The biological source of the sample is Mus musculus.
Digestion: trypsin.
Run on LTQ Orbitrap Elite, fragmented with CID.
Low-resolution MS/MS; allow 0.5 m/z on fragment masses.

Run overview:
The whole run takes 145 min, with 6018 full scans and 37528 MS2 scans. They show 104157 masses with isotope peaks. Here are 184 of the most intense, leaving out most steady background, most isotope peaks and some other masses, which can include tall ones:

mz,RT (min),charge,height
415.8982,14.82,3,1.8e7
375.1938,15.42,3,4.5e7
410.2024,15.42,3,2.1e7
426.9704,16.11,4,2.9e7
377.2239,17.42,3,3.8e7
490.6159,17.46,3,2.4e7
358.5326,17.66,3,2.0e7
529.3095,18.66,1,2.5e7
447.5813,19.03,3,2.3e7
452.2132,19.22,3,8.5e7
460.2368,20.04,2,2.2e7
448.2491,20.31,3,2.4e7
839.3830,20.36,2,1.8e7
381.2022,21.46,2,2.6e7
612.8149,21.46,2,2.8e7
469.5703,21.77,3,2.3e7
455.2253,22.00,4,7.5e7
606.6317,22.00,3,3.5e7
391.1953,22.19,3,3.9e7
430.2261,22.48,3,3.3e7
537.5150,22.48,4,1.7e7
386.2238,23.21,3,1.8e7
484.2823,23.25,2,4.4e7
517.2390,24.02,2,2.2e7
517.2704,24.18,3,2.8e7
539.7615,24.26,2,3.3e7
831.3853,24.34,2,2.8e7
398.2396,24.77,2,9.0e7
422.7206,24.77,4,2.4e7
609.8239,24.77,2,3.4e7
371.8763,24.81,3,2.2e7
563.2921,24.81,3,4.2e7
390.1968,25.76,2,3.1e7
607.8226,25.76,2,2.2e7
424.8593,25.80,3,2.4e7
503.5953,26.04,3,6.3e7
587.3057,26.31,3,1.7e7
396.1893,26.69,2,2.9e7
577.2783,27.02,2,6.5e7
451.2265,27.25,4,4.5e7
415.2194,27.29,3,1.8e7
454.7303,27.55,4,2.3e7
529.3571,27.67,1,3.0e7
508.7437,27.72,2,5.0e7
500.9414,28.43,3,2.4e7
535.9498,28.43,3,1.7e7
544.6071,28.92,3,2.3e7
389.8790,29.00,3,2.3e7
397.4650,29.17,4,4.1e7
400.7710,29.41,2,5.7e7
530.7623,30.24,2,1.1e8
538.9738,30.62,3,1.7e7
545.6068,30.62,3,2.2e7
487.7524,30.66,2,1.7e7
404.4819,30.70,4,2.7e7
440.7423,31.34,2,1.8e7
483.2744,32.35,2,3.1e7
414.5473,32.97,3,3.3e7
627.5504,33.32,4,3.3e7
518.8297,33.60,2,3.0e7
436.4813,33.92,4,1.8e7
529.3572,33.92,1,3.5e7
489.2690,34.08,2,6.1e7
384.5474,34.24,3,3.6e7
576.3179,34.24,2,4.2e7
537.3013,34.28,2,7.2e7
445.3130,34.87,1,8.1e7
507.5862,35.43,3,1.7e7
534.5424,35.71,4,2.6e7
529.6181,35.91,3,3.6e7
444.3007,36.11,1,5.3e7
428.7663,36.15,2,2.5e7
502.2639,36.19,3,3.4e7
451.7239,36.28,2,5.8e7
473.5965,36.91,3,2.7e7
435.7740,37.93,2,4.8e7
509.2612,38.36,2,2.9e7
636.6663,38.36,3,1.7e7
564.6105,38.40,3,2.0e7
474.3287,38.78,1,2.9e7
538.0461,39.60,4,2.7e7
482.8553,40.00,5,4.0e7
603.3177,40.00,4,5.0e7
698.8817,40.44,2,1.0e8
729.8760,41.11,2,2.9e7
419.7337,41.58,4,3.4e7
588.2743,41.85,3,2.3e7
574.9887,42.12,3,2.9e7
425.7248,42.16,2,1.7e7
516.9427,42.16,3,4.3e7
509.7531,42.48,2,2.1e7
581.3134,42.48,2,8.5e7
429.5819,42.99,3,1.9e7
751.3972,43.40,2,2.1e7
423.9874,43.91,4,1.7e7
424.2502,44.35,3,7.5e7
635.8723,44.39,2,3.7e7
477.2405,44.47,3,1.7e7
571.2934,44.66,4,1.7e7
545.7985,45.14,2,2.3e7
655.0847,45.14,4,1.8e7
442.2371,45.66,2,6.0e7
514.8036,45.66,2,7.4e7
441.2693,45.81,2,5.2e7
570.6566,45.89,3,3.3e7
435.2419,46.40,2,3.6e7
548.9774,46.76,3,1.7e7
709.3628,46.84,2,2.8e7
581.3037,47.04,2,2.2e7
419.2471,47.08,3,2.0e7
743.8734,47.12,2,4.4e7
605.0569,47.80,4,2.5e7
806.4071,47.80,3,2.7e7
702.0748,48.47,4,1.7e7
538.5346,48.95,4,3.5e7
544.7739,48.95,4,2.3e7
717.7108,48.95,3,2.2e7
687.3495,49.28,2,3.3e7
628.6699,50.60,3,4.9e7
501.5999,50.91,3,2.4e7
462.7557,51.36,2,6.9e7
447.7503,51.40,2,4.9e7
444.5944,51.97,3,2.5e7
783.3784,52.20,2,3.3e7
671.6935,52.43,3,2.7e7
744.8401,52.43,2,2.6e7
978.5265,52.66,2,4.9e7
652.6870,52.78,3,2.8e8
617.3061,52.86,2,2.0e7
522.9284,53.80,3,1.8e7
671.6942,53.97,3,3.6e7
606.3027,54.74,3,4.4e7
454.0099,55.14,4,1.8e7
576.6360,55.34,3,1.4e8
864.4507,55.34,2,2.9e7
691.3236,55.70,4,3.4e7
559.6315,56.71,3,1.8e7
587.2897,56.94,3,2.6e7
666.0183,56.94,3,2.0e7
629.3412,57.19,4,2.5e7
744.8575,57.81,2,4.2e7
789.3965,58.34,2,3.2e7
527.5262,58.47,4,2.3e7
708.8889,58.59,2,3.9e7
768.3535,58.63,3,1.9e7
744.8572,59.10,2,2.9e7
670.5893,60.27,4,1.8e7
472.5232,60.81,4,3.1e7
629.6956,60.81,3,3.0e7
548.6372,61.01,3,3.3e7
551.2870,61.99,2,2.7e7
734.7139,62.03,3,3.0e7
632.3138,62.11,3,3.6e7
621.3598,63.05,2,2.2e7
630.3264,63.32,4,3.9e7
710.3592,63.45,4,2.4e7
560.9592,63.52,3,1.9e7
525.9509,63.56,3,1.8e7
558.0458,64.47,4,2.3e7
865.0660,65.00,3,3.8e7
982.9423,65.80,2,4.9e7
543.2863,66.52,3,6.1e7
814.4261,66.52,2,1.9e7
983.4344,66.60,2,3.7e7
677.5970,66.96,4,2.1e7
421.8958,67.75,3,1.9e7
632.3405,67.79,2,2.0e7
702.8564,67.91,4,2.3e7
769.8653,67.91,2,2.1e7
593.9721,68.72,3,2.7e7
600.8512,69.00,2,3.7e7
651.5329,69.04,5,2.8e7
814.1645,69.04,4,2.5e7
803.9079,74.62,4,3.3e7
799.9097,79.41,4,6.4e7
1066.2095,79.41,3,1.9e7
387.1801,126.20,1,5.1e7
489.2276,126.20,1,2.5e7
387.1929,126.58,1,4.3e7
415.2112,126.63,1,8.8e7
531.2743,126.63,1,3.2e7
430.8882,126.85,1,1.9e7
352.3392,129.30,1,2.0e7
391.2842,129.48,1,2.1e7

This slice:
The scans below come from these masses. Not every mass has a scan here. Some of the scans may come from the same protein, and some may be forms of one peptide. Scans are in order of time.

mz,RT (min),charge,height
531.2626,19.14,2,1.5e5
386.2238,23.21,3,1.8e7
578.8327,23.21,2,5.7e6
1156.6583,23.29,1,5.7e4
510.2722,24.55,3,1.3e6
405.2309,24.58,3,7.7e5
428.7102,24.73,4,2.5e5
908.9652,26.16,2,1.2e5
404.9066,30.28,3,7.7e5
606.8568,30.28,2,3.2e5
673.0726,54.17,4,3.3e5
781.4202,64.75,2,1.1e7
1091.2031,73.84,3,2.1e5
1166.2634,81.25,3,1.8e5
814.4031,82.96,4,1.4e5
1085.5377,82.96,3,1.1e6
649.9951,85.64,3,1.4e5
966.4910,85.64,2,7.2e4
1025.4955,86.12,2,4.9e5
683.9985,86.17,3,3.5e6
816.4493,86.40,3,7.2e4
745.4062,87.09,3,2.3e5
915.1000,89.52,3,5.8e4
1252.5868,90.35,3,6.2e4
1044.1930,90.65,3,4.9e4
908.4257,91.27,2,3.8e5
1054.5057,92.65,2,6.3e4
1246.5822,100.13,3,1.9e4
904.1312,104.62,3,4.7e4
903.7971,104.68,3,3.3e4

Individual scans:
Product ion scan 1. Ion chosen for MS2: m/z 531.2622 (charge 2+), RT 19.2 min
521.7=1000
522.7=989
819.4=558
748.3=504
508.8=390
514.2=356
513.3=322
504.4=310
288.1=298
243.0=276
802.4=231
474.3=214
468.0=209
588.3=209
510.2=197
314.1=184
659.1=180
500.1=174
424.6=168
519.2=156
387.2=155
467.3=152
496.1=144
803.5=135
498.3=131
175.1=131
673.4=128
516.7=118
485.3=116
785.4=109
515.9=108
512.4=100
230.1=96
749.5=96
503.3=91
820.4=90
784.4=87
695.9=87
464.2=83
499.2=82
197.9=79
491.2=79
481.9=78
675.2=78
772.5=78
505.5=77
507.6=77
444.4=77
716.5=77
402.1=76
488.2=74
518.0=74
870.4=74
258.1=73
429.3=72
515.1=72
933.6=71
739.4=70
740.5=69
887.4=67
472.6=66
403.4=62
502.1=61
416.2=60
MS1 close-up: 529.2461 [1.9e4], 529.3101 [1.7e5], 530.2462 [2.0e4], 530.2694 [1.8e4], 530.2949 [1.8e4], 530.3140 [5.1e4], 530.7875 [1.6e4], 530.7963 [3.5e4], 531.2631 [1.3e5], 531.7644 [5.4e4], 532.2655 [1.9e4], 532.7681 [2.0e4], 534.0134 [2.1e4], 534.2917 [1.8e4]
Annotated peaks:
175.1: y1
243.0: b2
288.1: y2
314.1: b3
387.2: y3
467.3: y8^2
474.3: y4 or b4
588.3: y5
675.2: b6
748.3: y6
749.5: y6 M+1
802.4: y7-NH3
803.5: y7-NH3 M+1
819.4: y7
820.4: y7 M+1
870.4: b8-NH3
887.4: b8
933.6: y8
Top hit: [Carbamidomethyl]-ANAC[Carbamidomethyl]NSVIR
Confidence: high, 85%
Source protein: Sarcoplasmic/endoplasmic reticulum calcium ATPase 1 (Atp2a1, Q8R429)

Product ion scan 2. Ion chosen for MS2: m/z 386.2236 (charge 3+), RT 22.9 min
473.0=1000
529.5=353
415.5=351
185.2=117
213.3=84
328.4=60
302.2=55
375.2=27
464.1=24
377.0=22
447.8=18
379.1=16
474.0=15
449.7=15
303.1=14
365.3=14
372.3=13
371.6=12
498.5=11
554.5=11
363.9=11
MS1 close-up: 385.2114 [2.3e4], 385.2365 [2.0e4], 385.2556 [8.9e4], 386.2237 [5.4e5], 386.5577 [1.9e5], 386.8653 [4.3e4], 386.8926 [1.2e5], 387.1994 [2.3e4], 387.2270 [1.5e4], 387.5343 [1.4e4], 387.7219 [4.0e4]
Annotated peaks:
185.2: a2
213.3: b2
302.2: y6^2
328.4: b3
415.5: y8^2
464.1: y9-H2O^2
473.0: y9^2
529.5: y10^2
Top hit: VLDPEGKGTIK
Confidence: very high, 99%
Source protein: Myosin regulatory light chain 11 (Myl11, P97457)

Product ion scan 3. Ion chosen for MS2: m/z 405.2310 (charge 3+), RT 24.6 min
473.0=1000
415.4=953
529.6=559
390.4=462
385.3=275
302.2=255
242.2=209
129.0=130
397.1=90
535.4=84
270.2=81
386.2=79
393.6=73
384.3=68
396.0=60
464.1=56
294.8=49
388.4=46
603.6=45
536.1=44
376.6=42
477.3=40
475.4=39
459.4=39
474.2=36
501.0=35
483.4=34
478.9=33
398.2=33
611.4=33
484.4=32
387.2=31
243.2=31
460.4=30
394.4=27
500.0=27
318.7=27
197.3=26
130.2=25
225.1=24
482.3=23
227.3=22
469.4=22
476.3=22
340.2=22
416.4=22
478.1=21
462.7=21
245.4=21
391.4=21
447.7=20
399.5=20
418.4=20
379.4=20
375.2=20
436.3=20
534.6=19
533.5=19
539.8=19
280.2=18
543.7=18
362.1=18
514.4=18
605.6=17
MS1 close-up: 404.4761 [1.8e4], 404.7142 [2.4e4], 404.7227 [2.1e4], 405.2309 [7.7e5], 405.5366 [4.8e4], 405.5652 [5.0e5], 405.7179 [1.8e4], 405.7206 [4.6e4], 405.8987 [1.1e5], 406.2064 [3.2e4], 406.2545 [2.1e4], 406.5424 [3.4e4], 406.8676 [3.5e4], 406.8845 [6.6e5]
Against scan 2, the neutral mass is about 57.02 Da heavier. Recurring here: that scan's y6^2, y8^2, y9^2 and y10^2. Shifted by that mass: scan 2's b2 to 270.2, b3 to 385.3.
Annotated peaks:
129.0: a1 or y1-H2O
242.2: a2 or y2-H2O
270.2: b2
302.2: y6^2
385.3: b3
386.2: b3 M+1
415.4: y8^2
473.0: y9^2
482.3: b4
529.6: y10^2
611.4: b5
Top hit: [Carbamidomethyl]-VLDPEGKGTIK
Confidence: moderate, 75%
Source protein: Myosin regulatory light chain 11 (Myl11, P97457), if the peptide is right

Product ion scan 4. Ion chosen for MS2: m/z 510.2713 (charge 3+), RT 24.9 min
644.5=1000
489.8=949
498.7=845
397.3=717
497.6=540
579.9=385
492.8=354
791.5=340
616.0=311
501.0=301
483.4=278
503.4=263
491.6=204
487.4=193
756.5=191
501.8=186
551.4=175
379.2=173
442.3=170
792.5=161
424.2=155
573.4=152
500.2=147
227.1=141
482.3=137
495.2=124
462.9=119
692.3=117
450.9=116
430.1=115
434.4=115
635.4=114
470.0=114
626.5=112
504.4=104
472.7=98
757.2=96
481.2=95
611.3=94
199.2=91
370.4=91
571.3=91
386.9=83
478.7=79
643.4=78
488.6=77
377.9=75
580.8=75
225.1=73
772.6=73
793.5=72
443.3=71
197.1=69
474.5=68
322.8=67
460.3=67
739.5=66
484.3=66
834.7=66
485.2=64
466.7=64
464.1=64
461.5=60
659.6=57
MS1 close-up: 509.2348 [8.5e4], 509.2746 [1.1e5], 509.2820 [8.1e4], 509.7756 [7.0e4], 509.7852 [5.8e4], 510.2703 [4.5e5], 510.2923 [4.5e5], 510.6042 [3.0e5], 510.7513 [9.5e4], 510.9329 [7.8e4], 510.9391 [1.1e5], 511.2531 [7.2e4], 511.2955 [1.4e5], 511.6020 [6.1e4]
Annotated peaks:
225.1: b2-NH3
322.8: y5^2
370.4: b6-H2O^2
379.2: b6^2
430.1: y10^3
434.4: b7-H2O^2
442.3: y3-H2O or y7-NH3^2
450.9: y7^2
460.3: y3
470.0: b8-H2O^2
478.7: b8^2
482.3: b4-H2O
500.2: b4
573.4: y4
579.9: y9^2
611.3: b5-H2O
626.5: y5-H2O
644.5: y5 or y10^2
739.5: b6-H2O
772.6: y6
Top hit: QLEEEQQALQK[Carbamidomethyl]K
Confidence: moderate, 70%
Source protein: Tropomyosin beta chain (Tpm2, P58774), if the peptide is right

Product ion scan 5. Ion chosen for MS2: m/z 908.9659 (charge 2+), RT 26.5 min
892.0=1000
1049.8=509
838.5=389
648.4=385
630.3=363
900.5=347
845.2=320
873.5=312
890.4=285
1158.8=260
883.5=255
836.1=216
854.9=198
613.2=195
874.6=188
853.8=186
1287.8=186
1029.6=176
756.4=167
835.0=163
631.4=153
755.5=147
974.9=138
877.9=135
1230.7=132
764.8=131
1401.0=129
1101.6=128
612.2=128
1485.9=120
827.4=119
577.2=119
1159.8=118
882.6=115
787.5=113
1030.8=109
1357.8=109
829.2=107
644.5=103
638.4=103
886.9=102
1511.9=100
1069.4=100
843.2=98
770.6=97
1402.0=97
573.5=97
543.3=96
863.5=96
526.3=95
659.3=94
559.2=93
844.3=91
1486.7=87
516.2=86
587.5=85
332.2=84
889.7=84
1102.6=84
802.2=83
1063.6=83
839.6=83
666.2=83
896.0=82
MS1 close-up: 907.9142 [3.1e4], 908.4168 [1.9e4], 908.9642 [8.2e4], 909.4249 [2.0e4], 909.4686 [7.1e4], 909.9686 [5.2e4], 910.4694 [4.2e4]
Annotated peaks:
332.2: y2
573.5: y4
644.5: y5
659.3: b5
755.5: y6-NH3
770.6: b6-H2O
829.2: y13^2
883.5: y7-NH3
1029.6: y8
1030.8: y8 M+1
1158.8: y9
1159.8: y9 M+1
1287.8: y10
1357.8: b11
1401.0: y11
1402.0: y11 M+1
1485.9: b12
1486.7: b12 M+1
1511.9: y12-NH3
Top hit: C[Carbamidomethyl]KQLEEEQQALQK[Carbamidomethyl]K
Confidence: moderate, 75%
Source protein: Tropomyosin beta chain (Tpm2, P58774), if the peptide is right

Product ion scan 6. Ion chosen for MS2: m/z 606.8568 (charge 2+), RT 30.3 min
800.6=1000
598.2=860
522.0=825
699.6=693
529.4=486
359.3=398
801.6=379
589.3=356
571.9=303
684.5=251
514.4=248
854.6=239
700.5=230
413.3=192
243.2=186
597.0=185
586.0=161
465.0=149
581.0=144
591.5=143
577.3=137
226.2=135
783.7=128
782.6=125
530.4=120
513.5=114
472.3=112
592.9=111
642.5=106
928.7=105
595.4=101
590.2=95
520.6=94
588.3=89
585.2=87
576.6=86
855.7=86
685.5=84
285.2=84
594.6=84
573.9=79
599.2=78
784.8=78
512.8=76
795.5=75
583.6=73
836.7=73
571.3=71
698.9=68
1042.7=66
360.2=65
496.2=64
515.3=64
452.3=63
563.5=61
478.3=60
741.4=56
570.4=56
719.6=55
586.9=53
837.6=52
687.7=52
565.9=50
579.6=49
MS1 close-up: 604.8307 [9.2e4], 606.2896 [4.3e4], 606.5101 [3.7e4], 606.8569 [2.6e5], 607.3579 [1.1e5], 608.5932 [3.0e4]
Annotated peaks:
285.2: b3
359.3: y3
360.2: y3 M+1
413.3: b4
465.0: y9^2
472.3: y4
514.4: b5
515.3: b5 M+1
522.0: y10^2
529.4: y5
530.4: y5 M+1
598.2: precursor-H2O^2
642.5: y6
684.5: b7
685.5: b7 M+1
699.6: y7
700.5: y7 M+1
782.6: y8-H2O
800.6: y8
801.6: y8 M+1
836.7: b9-H2O
854.6: b9
855.7: b9 M+1
928.7: y9
1042.7: y10
Top hit: AVNKTGIGLPSR
Confidence: very high, 99%
Source protein: Myomesin-1 (Myom1, Q62234)

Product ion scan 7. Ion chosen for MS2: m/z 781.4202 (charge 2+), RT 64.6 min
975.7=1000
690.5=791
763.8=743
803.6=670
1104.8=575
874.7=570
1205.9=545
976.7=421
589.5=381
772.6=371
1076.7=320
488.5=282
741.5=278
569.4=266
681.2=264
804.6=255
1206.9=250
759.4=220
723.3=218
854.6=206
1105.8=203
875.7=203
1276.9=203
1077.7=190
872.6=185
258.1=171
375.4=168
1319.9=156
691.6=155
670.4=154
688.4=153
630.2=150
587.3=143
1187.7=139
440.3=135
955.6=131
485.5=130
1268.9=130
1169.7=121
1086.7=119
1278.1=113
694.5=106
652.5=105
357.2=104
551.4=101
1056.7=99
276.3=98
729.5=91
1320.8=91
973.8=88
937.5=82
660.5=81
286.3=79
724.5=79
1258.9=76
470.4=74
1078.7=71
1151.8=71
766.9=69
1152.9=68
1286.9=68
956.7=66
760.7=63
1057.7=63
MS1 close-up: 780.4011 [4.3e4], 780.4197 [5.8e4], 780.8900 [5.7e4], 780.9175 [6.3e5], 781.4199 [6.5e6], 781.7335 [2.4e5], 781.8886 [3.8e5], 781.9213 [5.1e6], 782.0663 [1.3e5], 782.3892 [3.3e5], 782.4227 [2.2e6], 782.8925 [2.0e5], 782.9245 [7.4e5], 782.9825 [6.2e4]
Annotated peaks:
276.3: y2
286.3: b3
357.2: b4
375.4: y3
440.3: b5-H2O
470.4: y4-H2O
488.5: y4
569.4: b6-H2O
587.3: b6
589.5: y5
670.4: b7-H2O
688.4: b7
690.5: y6
691.6: y6 M+1
741.5: b8-H2O
759.4: b8
772.6: precursor-H2O^2
803.6: y7
804.6: y7 M+1
854.6: b9-H2O
872.6: b9
874.7: y8
875.7: y8 M+1
955.6: b10-H2O
956.7: b10-H2O M+1
975.7: y9
976.7: y9 M+1
1056.7: b11-H2O
1057.7: b11-H2O M+1
1086.7: y10-H2O
1104.8: y10
1105.8: y10 M+1
1169.7: b12-H2O
1187.7: b12
1205.9: y11
1206.9: y11 M+1
1268.9: b13-H2O
1276.9: y12
1278.1: y12 M+1
1286.9: b13
Top hit: VGEATETALTTLVEK
Confidence: very high, 99%
Source protein: Sarcoplasmic/endoplasmic reticulum calcium ATPase 1 (Atp2a1, Q8R429)

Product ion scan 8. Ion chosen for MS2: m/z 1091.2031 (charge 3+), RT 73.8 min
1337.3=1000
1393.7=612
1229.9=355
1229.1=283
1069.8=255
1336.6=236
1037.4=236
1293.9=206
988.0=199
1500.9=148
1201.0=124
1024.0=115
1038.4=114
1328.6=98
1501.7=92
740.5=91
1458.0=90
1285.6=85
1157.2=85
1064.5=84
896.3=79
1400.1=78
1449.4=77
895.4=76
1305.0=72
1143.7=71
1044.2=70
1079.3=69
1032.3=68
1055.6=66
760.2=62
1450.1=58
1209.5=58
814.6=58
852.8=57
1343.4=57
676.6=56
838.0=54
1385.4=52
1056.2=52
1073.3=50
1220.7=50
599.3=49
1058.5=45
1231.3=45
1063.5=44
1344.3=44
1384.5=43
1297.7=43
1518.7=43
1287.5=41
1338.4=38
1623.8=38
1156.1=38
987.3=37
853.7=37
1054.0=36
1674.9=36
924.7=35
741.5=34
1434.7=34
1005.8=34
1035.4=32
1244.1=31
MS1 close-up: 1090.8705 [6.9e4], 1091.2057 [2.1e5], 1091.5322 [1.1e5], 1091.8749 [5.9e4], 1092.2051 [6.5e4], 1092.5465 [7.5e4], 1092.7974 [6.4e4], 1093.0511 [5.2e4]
Annotated peaks:
599.3: b6
814.6: b8
838.0: y15^2
895.4: y16^2
1037.4: y19^2
1157.2: b23-H2O^2
1201.0: y22^2
1229.1: y23^2
1285.6: y11-H2O or b25^2
1297.7: b13
1336.6: y25^2
1500.9: y28^2
1518.7: y13
1674.9: y15
Top hit: AAQSQLSQGDLVVAIDGVNTDTM[Oxidation]THLEAQNK at M+1
Confidence: very low, 30%
Close rivals: AAQSQLSQGDLVVAIDGVNTDTM[Oxidation]THLEAQN[Deamidated]K [very low, 15%]; AAQSQLSQGDLVVAIDGVN[Deamidated]TDTM[Oxidation]THLEAQNK [very low, 10%]; AAQSQLSQGDLVVAIDGVNTDTM[Oxidation]THLEAQ[Deamidated]NK [very low, 5%]
Source protein: LIM domain-binding protein 3 (Ldb3, Q9JKS4), if the peptide is right

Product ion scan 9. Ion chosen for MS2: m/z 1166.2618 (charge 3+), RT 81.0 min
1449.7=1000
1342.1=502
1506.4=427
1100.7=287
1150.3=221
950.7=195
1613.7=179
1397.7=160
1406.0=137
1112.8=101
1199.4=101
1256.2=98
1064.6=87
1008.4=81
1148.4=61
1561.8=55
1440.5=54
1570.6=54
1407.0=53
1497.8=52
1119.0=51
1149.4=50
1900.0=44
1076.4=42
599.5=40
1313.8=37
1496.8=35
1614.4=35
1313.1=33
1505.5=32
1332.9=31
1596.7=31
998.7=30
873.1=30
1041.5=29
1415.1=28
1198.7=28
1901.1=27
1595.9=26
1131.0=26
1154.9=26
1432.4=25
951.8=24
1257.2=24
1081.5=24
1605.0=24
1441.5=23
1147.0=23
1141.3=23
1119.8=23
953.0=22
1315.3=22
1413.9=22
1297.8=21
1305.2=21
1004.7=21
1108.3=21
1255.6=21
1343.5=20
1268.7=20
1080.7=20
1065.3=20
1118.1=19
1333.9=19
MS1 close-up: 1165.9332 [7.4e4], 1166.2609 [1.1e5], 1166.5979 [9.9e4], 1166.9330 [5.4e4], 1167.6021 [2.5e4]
Annotated peaks:
873.1: y15^2
950.7: y17^2
1008.4: y18^2
1080.7: y9
1081.5: b11-H2O
1100.7: y20^2
1150.3: y21^2
1198.7: b12
1199.4: y22^2
1256.2: y23^2
1297.8: b13
1313.8: y24^2
1342.1: y25^2
1406.0: y26^2
1413.9: y12
1449.7: y27^2
1506.4: y28^2
1570.6: y29^2
1596.7: b16
1613.7: y30^2
Top hit: AAQSQLSQGDLVVAIDGVN[Deamidated]TDTMTHLEAQNKIK
Confidence: low, 60%
Close rivals: AAQSQLSQGDLVVAIDGVNTDTMTHLEAQN[Deamidated]KIK [very low, 25%]; AAQSQLSQGDLVVAIDGVNTDTMTHLEAQ[Deamidated]NKIK [very low, 5%]
The doubt is over which residue is modified.
Source protein: LIM domain-binding protein 3 (Ldb3, Q9JKS4)

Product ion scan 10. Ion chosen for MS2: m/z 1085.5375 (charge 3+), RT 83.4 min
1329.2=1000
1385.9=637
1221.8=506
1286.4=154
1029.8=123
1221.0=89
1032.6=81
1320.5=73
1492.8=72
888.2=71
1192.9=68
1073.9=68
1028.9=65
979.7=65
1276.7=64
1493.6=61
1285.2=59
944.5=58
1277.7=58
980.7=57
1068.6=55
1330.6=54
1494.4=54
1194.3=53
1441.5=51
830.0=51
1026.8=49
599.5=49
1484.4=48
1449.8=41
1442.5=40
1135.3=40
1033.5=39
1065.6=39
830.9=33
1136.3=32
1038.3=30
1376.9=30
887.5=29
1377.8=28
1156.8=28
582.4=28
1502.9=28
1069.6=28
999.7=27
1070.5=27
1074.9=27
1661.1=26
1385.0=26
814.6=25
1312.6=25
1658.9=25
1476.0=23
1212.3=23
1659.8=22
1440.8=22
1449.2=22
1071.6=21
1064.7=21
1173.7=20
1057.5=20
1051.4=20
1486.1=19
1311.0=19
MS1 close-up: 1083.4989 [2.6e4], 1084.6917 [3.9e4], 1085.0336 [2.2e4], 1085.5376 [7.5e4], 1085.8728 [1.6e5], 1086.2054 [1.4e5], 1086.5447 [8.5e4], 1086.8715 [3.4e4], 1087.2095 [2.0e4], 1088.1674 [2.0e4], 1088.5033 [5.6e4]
Annotated peaks:
599.5: b6
830.0: y15^2
887.5: y16^2
979.7: y18^2
1135.3: y21^2
1221.0: y23^2
1285.2: y24^2
1449.2: y27^2
1492.8: y28^2
1502.9: y13
1658.9: y15
1659.8: y15 M+1
Top hit: AAQSQLSQGDLVVAIDGVNTDTMTHLEAQNK
Confidence: very high, 99%
Source protein: LIM domain-binding protein 3 (Ldb3, Q9JKS4)

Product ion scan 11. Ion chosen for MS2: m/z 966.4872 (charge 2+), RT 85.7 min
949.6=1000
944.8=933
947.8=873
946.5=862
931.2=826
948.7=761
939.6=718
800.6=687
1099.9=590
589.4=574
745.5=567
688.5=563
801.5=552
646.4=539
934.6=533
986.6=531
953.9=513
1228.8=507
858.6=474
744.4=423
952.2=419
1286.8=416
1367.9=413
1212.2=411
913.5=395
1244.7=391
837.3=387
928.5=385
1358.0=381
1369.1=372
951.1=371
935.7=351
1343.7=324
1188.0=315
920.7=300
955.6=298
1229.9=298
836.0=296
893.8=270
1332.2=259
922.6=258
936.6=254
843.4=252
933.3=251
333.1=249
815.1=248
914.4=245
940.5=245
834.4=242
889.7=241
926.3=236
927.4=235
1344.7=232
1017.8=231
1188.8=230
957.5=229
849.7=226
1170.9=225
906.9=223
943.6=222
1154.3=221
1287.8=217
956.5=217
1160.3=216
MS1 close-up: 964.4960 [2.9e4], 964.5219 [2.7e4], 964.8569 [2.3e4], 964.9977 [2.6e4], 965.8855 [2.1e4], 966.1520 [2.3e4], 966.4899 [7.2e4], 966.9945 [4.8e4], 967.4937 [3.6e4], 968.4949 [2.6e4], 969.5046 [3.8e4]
Annotated peaks:
333.1: b3
589.4: y5
688.5: y6
800.6: y13^2
946.5: b8
957.5: precursor-H2O^2
986.6: y8
1099.9: y9
1228.8: y10
1229.9: y10 M+1
1244.7: b10
1343.7: b11
1344.7: b11 M+1
1358.0: y11
Top hit: C[Carbamidomethyl]GDLEEELK[Carbamidomethyl]IVTNNLK
Confidence: moderate, 70%
Source protein: Tropomyosin beta chain (Tpm2, P58774), if the peptide is right

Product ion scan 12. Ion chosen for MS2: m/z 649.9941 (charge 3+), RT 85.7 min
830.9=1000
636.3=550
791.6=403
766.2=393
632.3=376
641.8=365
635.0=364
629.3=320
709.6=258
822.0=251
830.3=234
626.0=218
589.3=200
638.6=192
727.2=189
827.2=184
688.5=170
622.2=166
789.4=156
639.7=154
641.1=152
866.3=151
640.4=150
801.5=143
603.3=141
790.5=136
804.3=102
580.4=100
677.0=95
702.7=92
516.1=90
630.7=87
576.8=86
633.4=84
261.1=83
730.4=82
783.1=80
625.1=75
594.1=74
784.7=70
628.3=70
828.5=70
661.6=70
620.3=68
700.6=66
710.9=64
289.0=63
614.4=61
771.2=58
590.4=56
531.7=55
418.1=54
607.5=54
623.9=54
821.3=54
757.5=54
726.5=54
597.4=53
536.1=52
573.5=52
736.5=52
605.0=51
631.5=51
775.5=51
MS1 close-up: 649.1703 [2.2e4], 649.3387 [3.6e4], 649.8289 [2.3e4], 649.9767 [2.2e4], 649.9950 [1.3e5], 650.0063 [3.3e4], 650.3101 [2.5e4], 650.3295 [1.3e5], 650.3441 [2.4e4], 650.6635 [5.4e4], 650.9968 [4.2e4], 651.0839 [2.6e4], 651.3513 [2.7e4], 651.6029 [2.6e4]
Annotated peaks:
261.1: a2
289.0: b2
418.1: b3
516.1: y9^2
580.4: y10^2 or b9^2
589.3: y5
590.4: y5 M+1
630.7: b10^2
688.5: y6
709.6: y12^2
766.2: y13^2
789.4: y7 or b6
830.9: y14^2
866.3: y15^2
Top hit: [Carbamidomethyl]-C[Carbamidomethyl]AELEEELKTVTNNLK
Confidence: high, 85%
Source protein: Tropomyosin alpha-1 chain (Tpm1, P58771)

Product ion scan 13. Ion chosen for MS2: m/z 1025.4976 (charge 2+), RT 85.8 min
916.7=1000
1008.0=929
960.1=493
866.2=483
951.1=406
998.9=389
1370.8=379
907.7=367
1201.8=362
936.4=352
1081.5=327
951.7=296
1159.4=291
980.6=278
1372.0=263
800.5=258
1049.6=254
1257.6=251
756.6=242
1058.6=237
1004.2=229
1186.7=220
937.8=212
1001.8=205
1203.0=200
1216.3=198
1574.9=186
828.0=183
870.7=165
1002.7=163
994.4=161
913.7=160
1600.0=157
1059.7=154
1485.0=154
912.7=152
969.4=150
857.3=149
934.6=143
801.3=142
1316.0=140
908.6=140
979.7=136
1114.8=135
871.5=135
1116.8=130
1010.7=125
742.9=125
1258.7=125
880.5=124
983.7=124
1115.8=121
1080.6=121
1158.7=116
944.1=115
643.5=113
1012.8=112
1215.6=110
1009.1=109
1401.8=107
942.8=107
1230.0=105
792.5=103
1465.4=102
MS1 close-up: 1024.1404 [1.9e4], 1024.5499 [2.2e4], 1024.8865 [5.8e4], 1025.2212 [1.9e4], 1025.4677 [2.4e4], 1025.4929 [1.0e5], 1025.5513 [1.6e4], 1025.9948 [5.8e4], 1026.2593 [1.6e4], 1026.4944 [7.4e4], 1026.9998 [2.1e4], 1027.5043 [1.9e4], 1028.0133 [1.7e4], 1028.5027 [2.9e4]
Annotated peaks:
866.2: b15^2
916.7: b16^2 or b8-H2O
934.6: b8
944.1: y17^2
960.1: b17^2
1049.6: b9
1116.8: y10
1186.7: b10
1257.6: b11
1258.7: b11 M+1
1370.8: b12
1372.0: b12 M+1
1485.0: b13
1574.9: y14
1600.0: b14
Top hit: YKAISEELDHALNDMTSI
Confidence: very high, 99%
Source protein: Tropomyosin alpha-1 chain (Tpm1, P58771)

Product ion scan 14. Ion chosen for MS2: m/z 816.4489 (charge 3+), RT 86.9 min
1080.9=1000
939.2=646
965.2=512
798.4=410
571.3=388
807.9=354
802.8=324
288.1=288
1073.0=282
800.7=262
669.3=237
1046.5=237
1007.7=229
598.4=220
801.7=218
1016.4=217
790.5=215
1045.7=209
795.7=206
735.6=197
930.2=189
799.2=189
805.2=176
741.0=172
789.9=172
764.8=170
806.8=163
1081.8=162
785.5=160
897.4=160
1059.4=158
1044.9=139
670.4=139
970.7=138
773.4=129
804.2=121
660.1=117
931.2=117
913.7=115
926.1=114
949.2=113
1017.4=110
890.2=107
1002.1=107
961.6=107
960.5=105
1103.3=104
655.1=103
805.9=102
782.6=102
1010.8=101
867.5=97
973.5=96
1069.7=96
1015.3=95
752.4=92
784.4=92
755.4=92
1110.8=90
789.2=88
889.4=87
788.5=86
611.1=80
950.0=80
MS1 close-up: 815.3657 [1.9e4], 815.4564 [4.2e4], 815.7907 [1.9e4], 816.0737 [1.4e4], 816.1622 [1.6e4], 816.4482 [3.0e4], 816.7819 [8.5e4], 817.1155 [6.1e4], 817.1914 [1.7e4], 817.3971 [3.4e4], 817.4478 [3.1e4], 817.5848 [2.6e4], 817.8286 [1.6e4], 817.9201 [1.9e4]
Annotated peaks:
288.1: y2
571.3: y5
598.4: b5
752.4: b7
798.4: y7
799.2: y7 M+1
867.5: b8
889.4: b17^2
913.7: y8
939.2: b18^2
970.7: y9
1069.7: y10
1080.9: b21^2
Top hit: [Carbamyl]-ARDIVPGDIVEVAVGDKVPADIR
Confidence: very low, 25%
Close rivals: [Carbamyl]-ARDIVPGDIVEVAVGDKVPADLR [very low, 10%]
Leucine and isoleucine cannot be told apart here.
Source protein: Sarcoplasmic/endoplasmic reticulum calcium ATPase 1 (Atp2a1, Q8R429) (or a close relative), if the peptide is right

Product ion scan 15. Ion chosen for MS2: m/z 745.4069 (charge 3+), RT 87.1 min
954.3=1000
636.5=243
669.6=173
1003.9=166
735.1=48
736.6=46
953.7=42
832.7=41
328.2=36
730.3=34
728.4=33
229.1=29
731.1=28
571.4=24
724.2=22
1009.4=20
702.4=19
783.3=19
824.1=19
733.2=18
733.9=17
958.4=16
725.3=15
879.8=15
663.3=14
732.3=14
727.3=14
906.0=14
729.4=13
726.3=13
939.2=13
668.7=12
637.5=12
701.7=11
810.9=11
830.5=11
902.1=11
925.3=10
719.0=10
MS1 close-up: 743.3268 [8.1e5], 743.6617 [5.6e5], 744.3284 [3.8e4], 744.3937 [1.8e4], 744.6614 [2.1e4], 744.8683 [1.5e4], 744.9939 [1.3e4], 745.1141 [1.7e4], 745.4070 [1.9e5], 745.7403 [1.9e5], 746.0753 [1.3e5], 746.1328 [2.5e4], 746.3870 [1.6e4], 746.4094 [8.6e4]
Annotated peaks:
229.1: b2
328.2: b3
571.4: y5
636.5: y18^3 or b6-H2O
669.6: y19^3
832.7: b16^2
954.3: y18^2
1003.9: y19^2
Top hit: DIVPGD[Carbamidomethyl]IVEVAVGDKVPADIR
Confidence: very low, 15%
Close rivals: DIVPGDIVEVAVGDK[Carbamidomethyl]VPADIR [very low, 10%]; DIVPGD[Carbamidomethyl]IVEVAVGDKVPADLR [very low, 5%]
Source protein: Sarcoplasmic/endoplasmic reticulum calcium ATPase 1 (Atp2a1, Q8R429) (or a close relative), if the peptide is right

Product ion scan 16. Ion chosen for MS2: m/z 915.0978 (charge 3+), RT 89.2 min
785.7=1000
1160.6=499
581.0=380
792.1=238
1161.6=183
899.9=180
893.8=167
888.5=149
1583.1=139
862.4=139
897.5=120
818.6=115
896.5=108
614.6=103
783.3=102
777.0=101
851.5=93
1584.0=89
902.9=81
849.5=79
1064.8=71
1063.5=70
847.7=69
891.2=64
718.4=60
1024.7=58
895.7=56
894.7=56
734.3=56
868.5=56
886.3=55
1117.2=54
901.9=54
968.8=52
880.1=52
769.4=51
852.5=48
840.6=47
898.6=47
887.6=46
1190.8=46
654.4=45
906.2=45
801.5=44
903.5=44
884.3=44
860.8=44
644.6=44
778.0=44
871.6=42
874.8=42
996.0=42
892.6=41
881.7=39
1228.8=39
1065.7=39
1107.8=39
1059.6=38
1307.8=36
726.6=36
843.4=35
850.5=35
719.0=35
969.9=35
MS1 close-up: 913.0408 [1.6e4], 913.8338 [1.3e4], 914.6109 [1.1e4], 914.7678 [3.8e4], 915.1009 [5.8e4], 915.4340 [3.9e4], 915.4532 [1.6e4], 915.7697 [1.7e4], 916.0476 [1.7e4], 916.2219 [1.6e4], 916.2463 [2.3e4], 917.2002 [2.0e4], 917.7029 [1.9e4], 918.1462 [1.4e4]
Annotated peaks:
581.0: y11^2
654.4: y12^2
718.4: b12^2
783.3: b13-NH3^2 or b13-H2O^2
792.1: b13^2
818.6: y15^2
840.6: b14^2
851.5: y8
852.5: y8 M+1
862.4: b7
1024.7: b18^2
1063.5: y10
1160.6: y11
1161.6: y11 M+1
1190.8: y21^2
1307.8: y12
Top hit: FSQEEIKNMWAAFPPDVGGNVDYK at M+1
Confidence: moderate, 80%
Source protein: Myosin regulatory light chain 11 (Myl11, P97457), if the peptide is right

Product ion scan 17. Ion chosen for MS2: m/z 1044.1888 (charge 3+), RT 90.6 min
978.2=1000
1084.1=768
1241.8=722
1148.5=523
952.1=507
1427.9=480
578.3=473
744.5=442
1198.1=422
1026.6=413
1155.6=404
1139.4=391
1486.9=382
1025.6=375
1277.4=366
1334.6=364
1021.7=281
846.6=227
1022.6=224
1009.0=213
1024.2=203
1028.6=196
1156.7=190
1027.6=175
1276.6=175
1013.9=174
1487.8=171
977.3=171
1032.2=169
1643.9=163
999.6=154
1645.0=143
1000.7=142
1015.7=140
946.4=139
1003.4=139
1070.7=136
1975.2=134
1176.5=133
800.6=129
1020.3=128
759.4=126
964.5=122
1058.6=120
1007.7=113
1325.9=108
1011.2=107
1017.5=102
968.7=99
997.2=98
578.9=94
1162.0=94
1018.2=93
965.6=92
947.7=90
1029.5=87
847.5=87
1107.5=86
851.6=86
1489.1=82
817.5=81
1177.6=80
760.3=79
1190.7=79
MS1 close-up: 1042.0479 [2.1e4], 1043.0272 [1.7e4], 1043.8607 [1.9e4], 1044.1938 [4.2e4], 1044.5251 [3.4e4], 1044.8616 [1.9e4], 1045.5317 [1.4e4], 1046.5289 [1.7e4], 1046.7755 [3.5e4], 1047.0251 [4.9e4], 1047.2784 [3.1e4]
Annotated peaks: no assignments
Top hit: none found

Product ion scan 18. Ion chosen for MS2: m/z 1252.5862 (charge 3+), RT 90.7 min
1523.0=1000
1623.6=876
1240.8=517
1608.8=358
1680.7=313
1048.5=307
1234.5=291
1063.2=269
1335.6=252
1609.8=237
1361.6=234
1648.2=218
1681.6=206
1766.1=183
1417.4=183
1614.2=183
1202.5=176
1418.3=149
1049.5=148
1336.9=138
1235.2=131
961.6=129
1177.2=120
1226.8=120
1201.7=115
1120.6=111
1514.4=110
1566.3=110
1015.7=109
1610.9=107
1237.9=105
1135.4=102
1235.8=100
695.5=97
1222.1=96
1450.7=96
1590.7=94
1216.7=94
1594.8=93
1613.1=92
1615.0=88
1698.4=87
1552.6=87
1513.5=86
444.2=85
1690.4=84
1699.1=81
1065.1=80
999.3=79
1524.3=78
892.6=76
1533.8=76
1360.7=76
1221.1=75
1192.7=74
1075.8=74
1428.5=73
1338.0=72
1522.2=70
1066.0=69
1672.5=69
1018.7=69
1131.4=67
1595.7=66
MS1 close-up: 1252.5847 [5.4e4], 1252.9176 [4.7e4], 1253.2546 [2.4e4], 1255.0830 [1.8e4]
Annotated peaks:
444.2: y4
961.6: y8
999.3: y17^2
1018.7: b11-NH3
1048.5: y9
1049.5: y9 M+1
1063.2: y18^2
1065.1: b20-H2O^2
1075.8: b12-NH3
1120.6: y19^2 or y30^3
1177.2: y20^2
1201.7: b23-H2O^2
1234.5: y10
1335.6: y11
1360.7: y23^2
1417.4: y24^2
1450.7: y12
1522.2: y26^2
1533.8: y13-H2O
1590.7: y14-H2O
1608.8: y14
1609.8: y14 M+1
1680.7: y30^2
Top hit: QPAVDGGSPILGYFIDKC[Carbamidomethyl]EVGTDTWSQC[Carbamidomethyl]NDTPVK at M+1
Confidence: low, 60%
Source protein: Myomesin-1 (Myom1, Q62234), if the peptide is right

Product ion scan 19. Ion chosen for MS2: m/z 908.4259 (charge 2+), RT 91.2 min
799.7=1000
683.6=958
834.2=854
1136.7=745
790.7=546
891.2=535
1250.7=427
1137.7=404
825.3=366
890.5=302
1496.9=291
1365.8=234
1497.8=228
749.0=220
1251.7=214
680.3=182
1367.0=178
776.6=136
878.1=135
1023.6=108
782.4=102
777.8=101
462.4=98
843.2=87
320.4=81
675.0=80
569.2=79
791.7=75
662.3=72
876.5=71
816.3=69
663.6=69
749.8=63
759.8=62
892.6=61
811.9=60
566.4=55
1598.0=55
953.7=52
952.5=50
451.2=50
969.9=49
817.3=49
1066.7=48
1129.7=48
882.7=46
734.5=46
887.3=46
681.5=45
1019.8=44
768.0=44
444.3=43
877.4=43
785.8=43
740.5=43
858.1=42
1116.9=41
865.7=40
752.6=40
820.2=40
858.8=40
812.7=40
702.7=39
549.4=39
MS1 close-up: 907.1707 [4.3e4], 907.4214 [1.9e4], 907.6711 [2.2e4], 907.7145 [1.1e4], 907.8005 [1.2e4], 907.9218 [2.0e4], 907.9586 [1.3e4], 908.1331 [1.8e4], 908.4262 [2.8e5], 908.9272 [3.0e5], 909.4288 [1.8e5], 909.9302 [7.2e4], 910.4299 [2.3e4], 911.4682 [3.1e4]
Annotated peaks:
320.4: y3
451.2: y4
566.4: y5
662.3: y6-H2O
680.3: y6
683.6: b12^2
740.5: b7-H2O
749.0: b13^2
776.6: y7-NH3
799.7: b14^2
834.2: b15-H2O^2
843.2: b15^2
952.5: b8
1023.6: b9
1136.7: b10
1137.7: b10 M+1
1250.7: b11
1251.7: b11 M+1
1365.8: b12
1496.9: b13
1497.8: b13 M+1
Top hit: AISEELDH[Carbamidomethyl]ALNDMTSI
Confidence: very low, 25%
Close rivals: AISEE[Carbamidomethyl]LDHALNDMTSI [very low, 15%]; [Carbamidomethyl]-AISEELDHALNDMTSI [very low, 15%]; AISE[Carbamidomethyl]ELDHALNDMTSI [very low, 10%]
The doubt is over which residue is modified.
Source protein: Tropomyosin alpha-1 chain (Tpm1, P58771), if the peptide is right

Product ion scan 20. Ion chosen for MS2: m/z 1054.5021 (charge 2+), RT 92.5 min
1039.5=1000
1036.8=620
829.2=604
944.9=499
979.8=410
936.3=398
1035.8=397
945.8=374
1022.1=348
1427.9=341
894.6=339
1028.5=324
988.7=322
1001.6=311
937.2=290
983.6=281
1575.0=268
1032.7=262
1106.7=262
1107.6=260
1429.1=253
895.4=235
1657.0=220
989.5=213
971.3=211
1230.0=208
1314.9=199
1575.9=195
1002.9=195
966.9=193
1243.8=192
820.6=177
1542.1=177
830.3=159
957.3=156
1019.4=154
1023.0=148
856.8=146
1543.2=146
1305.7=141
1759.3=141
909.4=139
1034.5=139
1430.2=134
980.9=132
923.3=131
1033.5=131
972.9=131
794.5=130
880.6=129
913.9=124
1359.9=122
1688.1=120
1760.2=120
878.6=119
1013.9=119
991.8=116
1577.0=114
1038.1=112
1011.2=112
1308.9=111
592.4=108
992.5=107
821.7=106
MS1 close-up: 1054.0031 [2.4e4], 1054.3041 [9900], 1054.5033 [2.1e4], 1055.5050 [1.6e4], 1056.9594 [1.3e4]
Annotated peaks:
983.6: y9-H2O
992.5: b8
1001.6: y9
1230.0: y11
1575.0: y14
1575.9: y14 M+1
1688.1: y15
Top hit: YK[Carboxymethyl]AISEELDHALNDMTSI
Confidence: moderate, 70%
Source protein: Tropomyosin alpha-1 chain (Tpm1, P58771), if the peptide is right

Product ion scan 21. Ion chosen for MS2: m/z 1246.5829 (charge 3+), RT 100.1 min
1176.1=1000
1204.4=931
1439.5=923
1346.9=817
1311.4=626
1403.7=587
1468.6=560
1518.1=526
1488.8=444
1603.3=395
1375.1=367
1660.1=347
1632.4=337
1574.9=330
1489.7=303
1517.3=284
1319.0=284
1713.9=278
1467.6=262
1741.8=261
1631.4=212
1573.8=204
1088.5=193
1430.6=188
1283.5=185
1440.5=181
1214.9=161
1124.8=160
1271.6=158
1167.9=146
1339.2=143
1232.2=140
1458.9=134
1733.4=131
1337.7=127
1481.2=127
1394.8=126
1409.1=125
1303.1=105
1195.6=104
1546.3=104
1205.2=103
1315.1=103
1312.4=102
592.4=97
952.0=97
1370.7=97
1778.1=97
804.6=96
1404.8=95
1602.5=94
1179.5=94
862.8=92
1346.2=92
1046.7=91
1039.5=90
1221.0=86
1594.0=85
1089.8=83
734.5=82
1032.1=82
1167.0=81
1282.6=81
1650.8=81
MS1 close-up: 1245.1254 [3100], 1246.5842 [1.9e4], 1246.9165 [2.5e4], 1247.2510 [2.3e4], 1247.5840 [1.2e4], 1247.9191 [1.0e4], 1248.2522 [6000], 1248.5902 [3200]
Annotated peaks:
592.4: b6
804.6: b8
952.0: y16^2
1032.1: y17^2
1046.7: b10
1088.5: y18^2
1204.4: y20^2
1271.6: y10
1311.4: y22^2
1337.7: y23-H2O^2
1346.9: y23^2
1467.6: y25^2
1517.3: y26^2
1573.8: y27^2
1602.5: y28^2
1660.1: y29^2
1741.8: y30^2
Top hit: AGQYDGLVELATIC[Carbamidomethyl]ALC[Carbamidomethyl]NDSSLDFNETK[Carbamidomethyl]GVYEK
Confidence: very low, 20%
Close rivals: AGQYDGLVELATIC[Carbamidomethyl]ALC[Carbamidomethyl]NDSSLDFNE[Carbamidomethyl]TKGVYEK [very low, 5%]; AGQYDGLVELATIC[Carbamidomethyl]ALC[Carbamidomethyl]NDSSLDFNETKGVYE[Carbamidomethyl]K [very low, 5%]
The doubt is over which residue is modified.
Source protein: Sarcoplasmic/endoplasmic reticulum calcium ATPase 1 (Atp2a1, Q8R429), if the peptide is right

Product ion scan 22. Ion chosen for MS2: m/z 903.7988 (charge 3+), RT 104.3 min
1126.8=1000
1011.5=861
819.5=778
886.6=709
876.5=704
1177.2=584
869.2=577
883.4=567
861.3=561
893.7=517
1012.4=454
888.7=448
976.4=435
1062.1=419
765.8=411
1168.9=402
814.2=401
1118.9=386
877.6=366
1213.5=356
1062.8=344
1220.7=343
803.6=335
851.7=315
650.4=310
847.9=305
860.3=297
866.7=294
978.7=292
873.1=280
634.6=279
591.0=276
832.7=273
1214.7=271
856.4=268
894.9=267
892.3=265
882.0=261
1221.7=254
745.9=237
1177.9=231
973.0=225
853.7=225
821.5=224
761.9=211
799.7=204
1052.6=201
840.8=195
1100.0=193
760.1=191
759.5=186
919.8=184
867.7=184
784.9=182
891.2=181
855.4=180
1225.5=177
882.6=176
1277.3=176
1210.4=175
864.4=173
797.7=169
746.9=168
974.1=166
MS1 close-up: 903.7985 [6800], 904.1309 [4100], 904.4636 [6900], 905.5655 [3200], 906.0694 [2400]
Annotated peaks:
759.5: b8
761.9: y12^2
864.4: y7
866.7: b16^2
869.2: y14^2
919.8: y15^2
973.0: b18^2
976.4: y16^2
1011.5: y17^2
1062.1: y18^2
1126.8: y19^2
1177.2: y20^2
1277.3: y22^2
Top hit: VGEATETALTTLVEK[Carbamidomethyl]MNVFNTEVR
Confidence: low, 40%
Close rivals: VGEATETALTTLVEKM[Carbamidomethyl]NVFNTEVR [very low, 20%]; VGEATETALTTLVE[Carbamidomethyl]KMNVFNTEVR [very low, 15%]
The doubt is over which residue is modified.
Source protein: Sarcoplasmic/endoplasmic reticulum calcium ATPase 1 (Atp2a1, Q8R429), if the peptide is right

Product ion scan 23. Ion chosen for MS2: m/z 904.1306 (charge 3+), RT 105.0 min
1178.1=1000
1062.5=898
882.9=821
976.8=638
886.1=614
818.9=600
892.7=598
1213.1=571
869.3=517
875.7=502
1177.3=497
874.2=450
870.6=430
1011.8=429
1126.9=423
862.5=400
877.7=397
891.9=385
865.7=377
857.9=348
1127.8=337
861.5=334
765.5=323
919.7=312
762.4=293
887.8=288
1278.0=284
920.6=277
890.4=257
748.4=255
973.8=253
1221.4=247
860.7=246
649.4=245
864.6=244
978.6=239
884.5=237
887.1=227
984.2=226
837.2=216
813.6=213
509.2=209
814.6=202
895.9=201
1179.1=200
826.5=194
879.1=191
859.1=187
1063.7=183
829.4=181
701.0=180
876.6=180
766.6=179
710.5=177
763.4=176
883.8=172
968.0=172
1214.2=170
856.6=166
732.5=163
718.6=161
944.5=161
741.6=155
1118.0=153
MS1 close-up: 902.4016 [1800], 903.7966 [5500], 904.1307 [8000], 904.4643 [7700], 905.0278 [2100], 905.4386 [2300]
Annotated peaks:
748.4: y6-NH3
762.4: y12^2
765.5: y6
766.6: y6 M+1
818.9: y13^2
864.6: y7
869.3: y14^2
973.8: b18^2
976.8: y16^2
978.6: y8
1011.8: y17^2
1062.5: y18^2
1126.9: y19^2
1178.1: y20^2
1213.1: y21^2
1278.0: y22^2
Top hit: VGEATETALTTLVEK[Carboxymethyl]MNVFNTEVR
Confidence: very low, 35%
Source protein: Sarcoplasmic/endoplasmic reticulum calcium ATPase 1 (Atp2a1, Q8R429), if the peptide is right

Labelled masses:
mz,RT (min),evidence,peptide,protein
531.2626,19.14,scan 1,[Carbamidomethyl]-ANAC[Carbamidomethyl]NSVIR,Atp2a1
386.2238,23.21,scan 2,VLDPEGKGTIK,Myl11
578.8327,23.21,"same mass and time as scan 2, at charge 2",VLDPEGKGTIK,Myl11
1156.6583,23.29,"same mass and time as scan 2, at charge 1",VLDPEGKGTIK,Myl11
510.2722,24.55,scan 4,QLEEEQQALQK[Carbamidomethyl]K (uncertain),"Tpm2, if the peptide is right"
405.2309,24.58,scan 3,[Carbamidomethyl]-VLDPEGKGTIK (uncertain),"Myl11, if the peptide is right"
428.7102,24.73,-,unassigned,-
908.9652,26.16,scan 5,C[Carbamidomethyl]KQLEEEQQALQK[Carbamidomethyl]K (uncertain),"Tpm2, if the peptide is right"
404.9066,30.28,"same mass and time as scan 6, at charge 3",AVNKTGIGLPSR,Myom1
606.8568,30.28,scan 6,AVNKTGIGLPSR,Myom1
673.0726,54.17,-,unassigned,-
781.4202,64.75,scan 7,VGEATETALTTLVEK,Atp2a1
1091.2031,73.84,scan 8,AAQSQLSQGDLVVAIDGVNTDTM[Oxidation]THLEAQNK at M+1 (only a guess),"Ldb3, if the peptide is right"
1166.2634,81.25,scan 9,AAQSQLSQGDLVVAIDGVN[Deamidated]TDTMTHLEAQNKIK (site uncertain),Ldb3
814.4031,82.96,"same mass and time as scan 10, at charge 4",AAQSQLSQGDLVVAIDGVNTDTMTHLEAQNK,Ldb3
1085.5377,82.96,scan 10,AAQSQLSQGDLVVAIDGVNTDTMTHLEAQNK,Ldb3
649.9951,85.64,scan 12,[Carbamidomethyl]-C[Carbamidomethyl]AELEEELKTVTNNLK,Tpm1
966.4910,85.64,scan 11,C[Carbamidomethyl]GDLEEELK[Carbamidomethyl]IVTNNLK (uncertain),"Tpm2, if the peptide is right"
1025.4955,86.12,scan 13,YKAISEELDHALNDMTSI,Tpm1
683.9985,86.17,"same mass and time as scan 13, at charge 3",YKAISEELDHALNDMTSI,Tpm1
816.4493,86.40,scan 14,[Carbamyl]-ARDIVPGDIVEVAVGDKVPADIR (only a guess),"Atp2a1 (or a close relative), if the peptide is right"
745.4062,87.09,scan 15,DIVPGD[Carbamidomethyl]IVEVAVGDKVPADIR (only a guess),"Atp2a1 (or a close relative), if the peptide is right"
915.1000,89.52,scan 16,FSQEEIKNMWAAFPPDVGGNVDYK at M+1 (uncertain),"Myl11, if the peptide is right"
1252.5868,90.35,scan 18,QPAVDGGSPILGYFIDKC[Carbamidomethyl]EVGTDTWSQC[Carbamidomethyl]NDTPVK at M+1 (uncertain),"Myom1, if the peptide is right"
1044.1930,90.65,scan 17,unassigned,-
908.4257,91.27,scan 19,AISEELDH[Carbamidomethyl]ALNDMTSI (only a guess),"Tpm1, if the peptide is right"
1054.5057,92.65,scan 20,YK[Carboxymethyl]AISEELDHALNDMTSI (uncertain),"Tpm1, if the peptide is right"
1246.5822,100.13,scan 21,AGQYDGLVELATIC[Carbamidomethyl]ALC[Carbamidomethyl]NDSSLDFNETK[Carbamidomethyl]GVYEK (only a guess),"Atp2a1, if the peptide is right"
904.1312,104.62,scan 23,VGEATETALTTLVEK[Carboxymethyl]MNVFNTEVR (only a guess),"Atp2a1, if the peptide is right"
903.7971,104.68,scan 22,VGEATETALTTLVEK[Carbamidomethyl]MNVFNTEVR (only a guess),"Atp2a1, if the peptide is right"

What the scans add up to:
- Scans 1 and 7: 2 peptides of Sarcoplasmic/endoplasmic reticulum calcium ATPase 1 (Atp2a1, Q8R429). These scans cover residues 437-451 and 468-476 of its 994 residues. Scans 14, 15, 21, 22 and 23 may belong here too.
- Scans 9 and 10: 2 peptides of LIM domain-binding protein 3 (Ldb3, Q9JKS4). These scans cover residues 38-70 of its 723 residues. Scan 8 may belong here too.
- Scans 12 and 13: 2 peptides of Tropomyosin alpha-1 chain (Tpm1, P58771). These scans cover residues 190-205 and 267-284 of its 284 residues. Scans 19 and 20 may belong here too.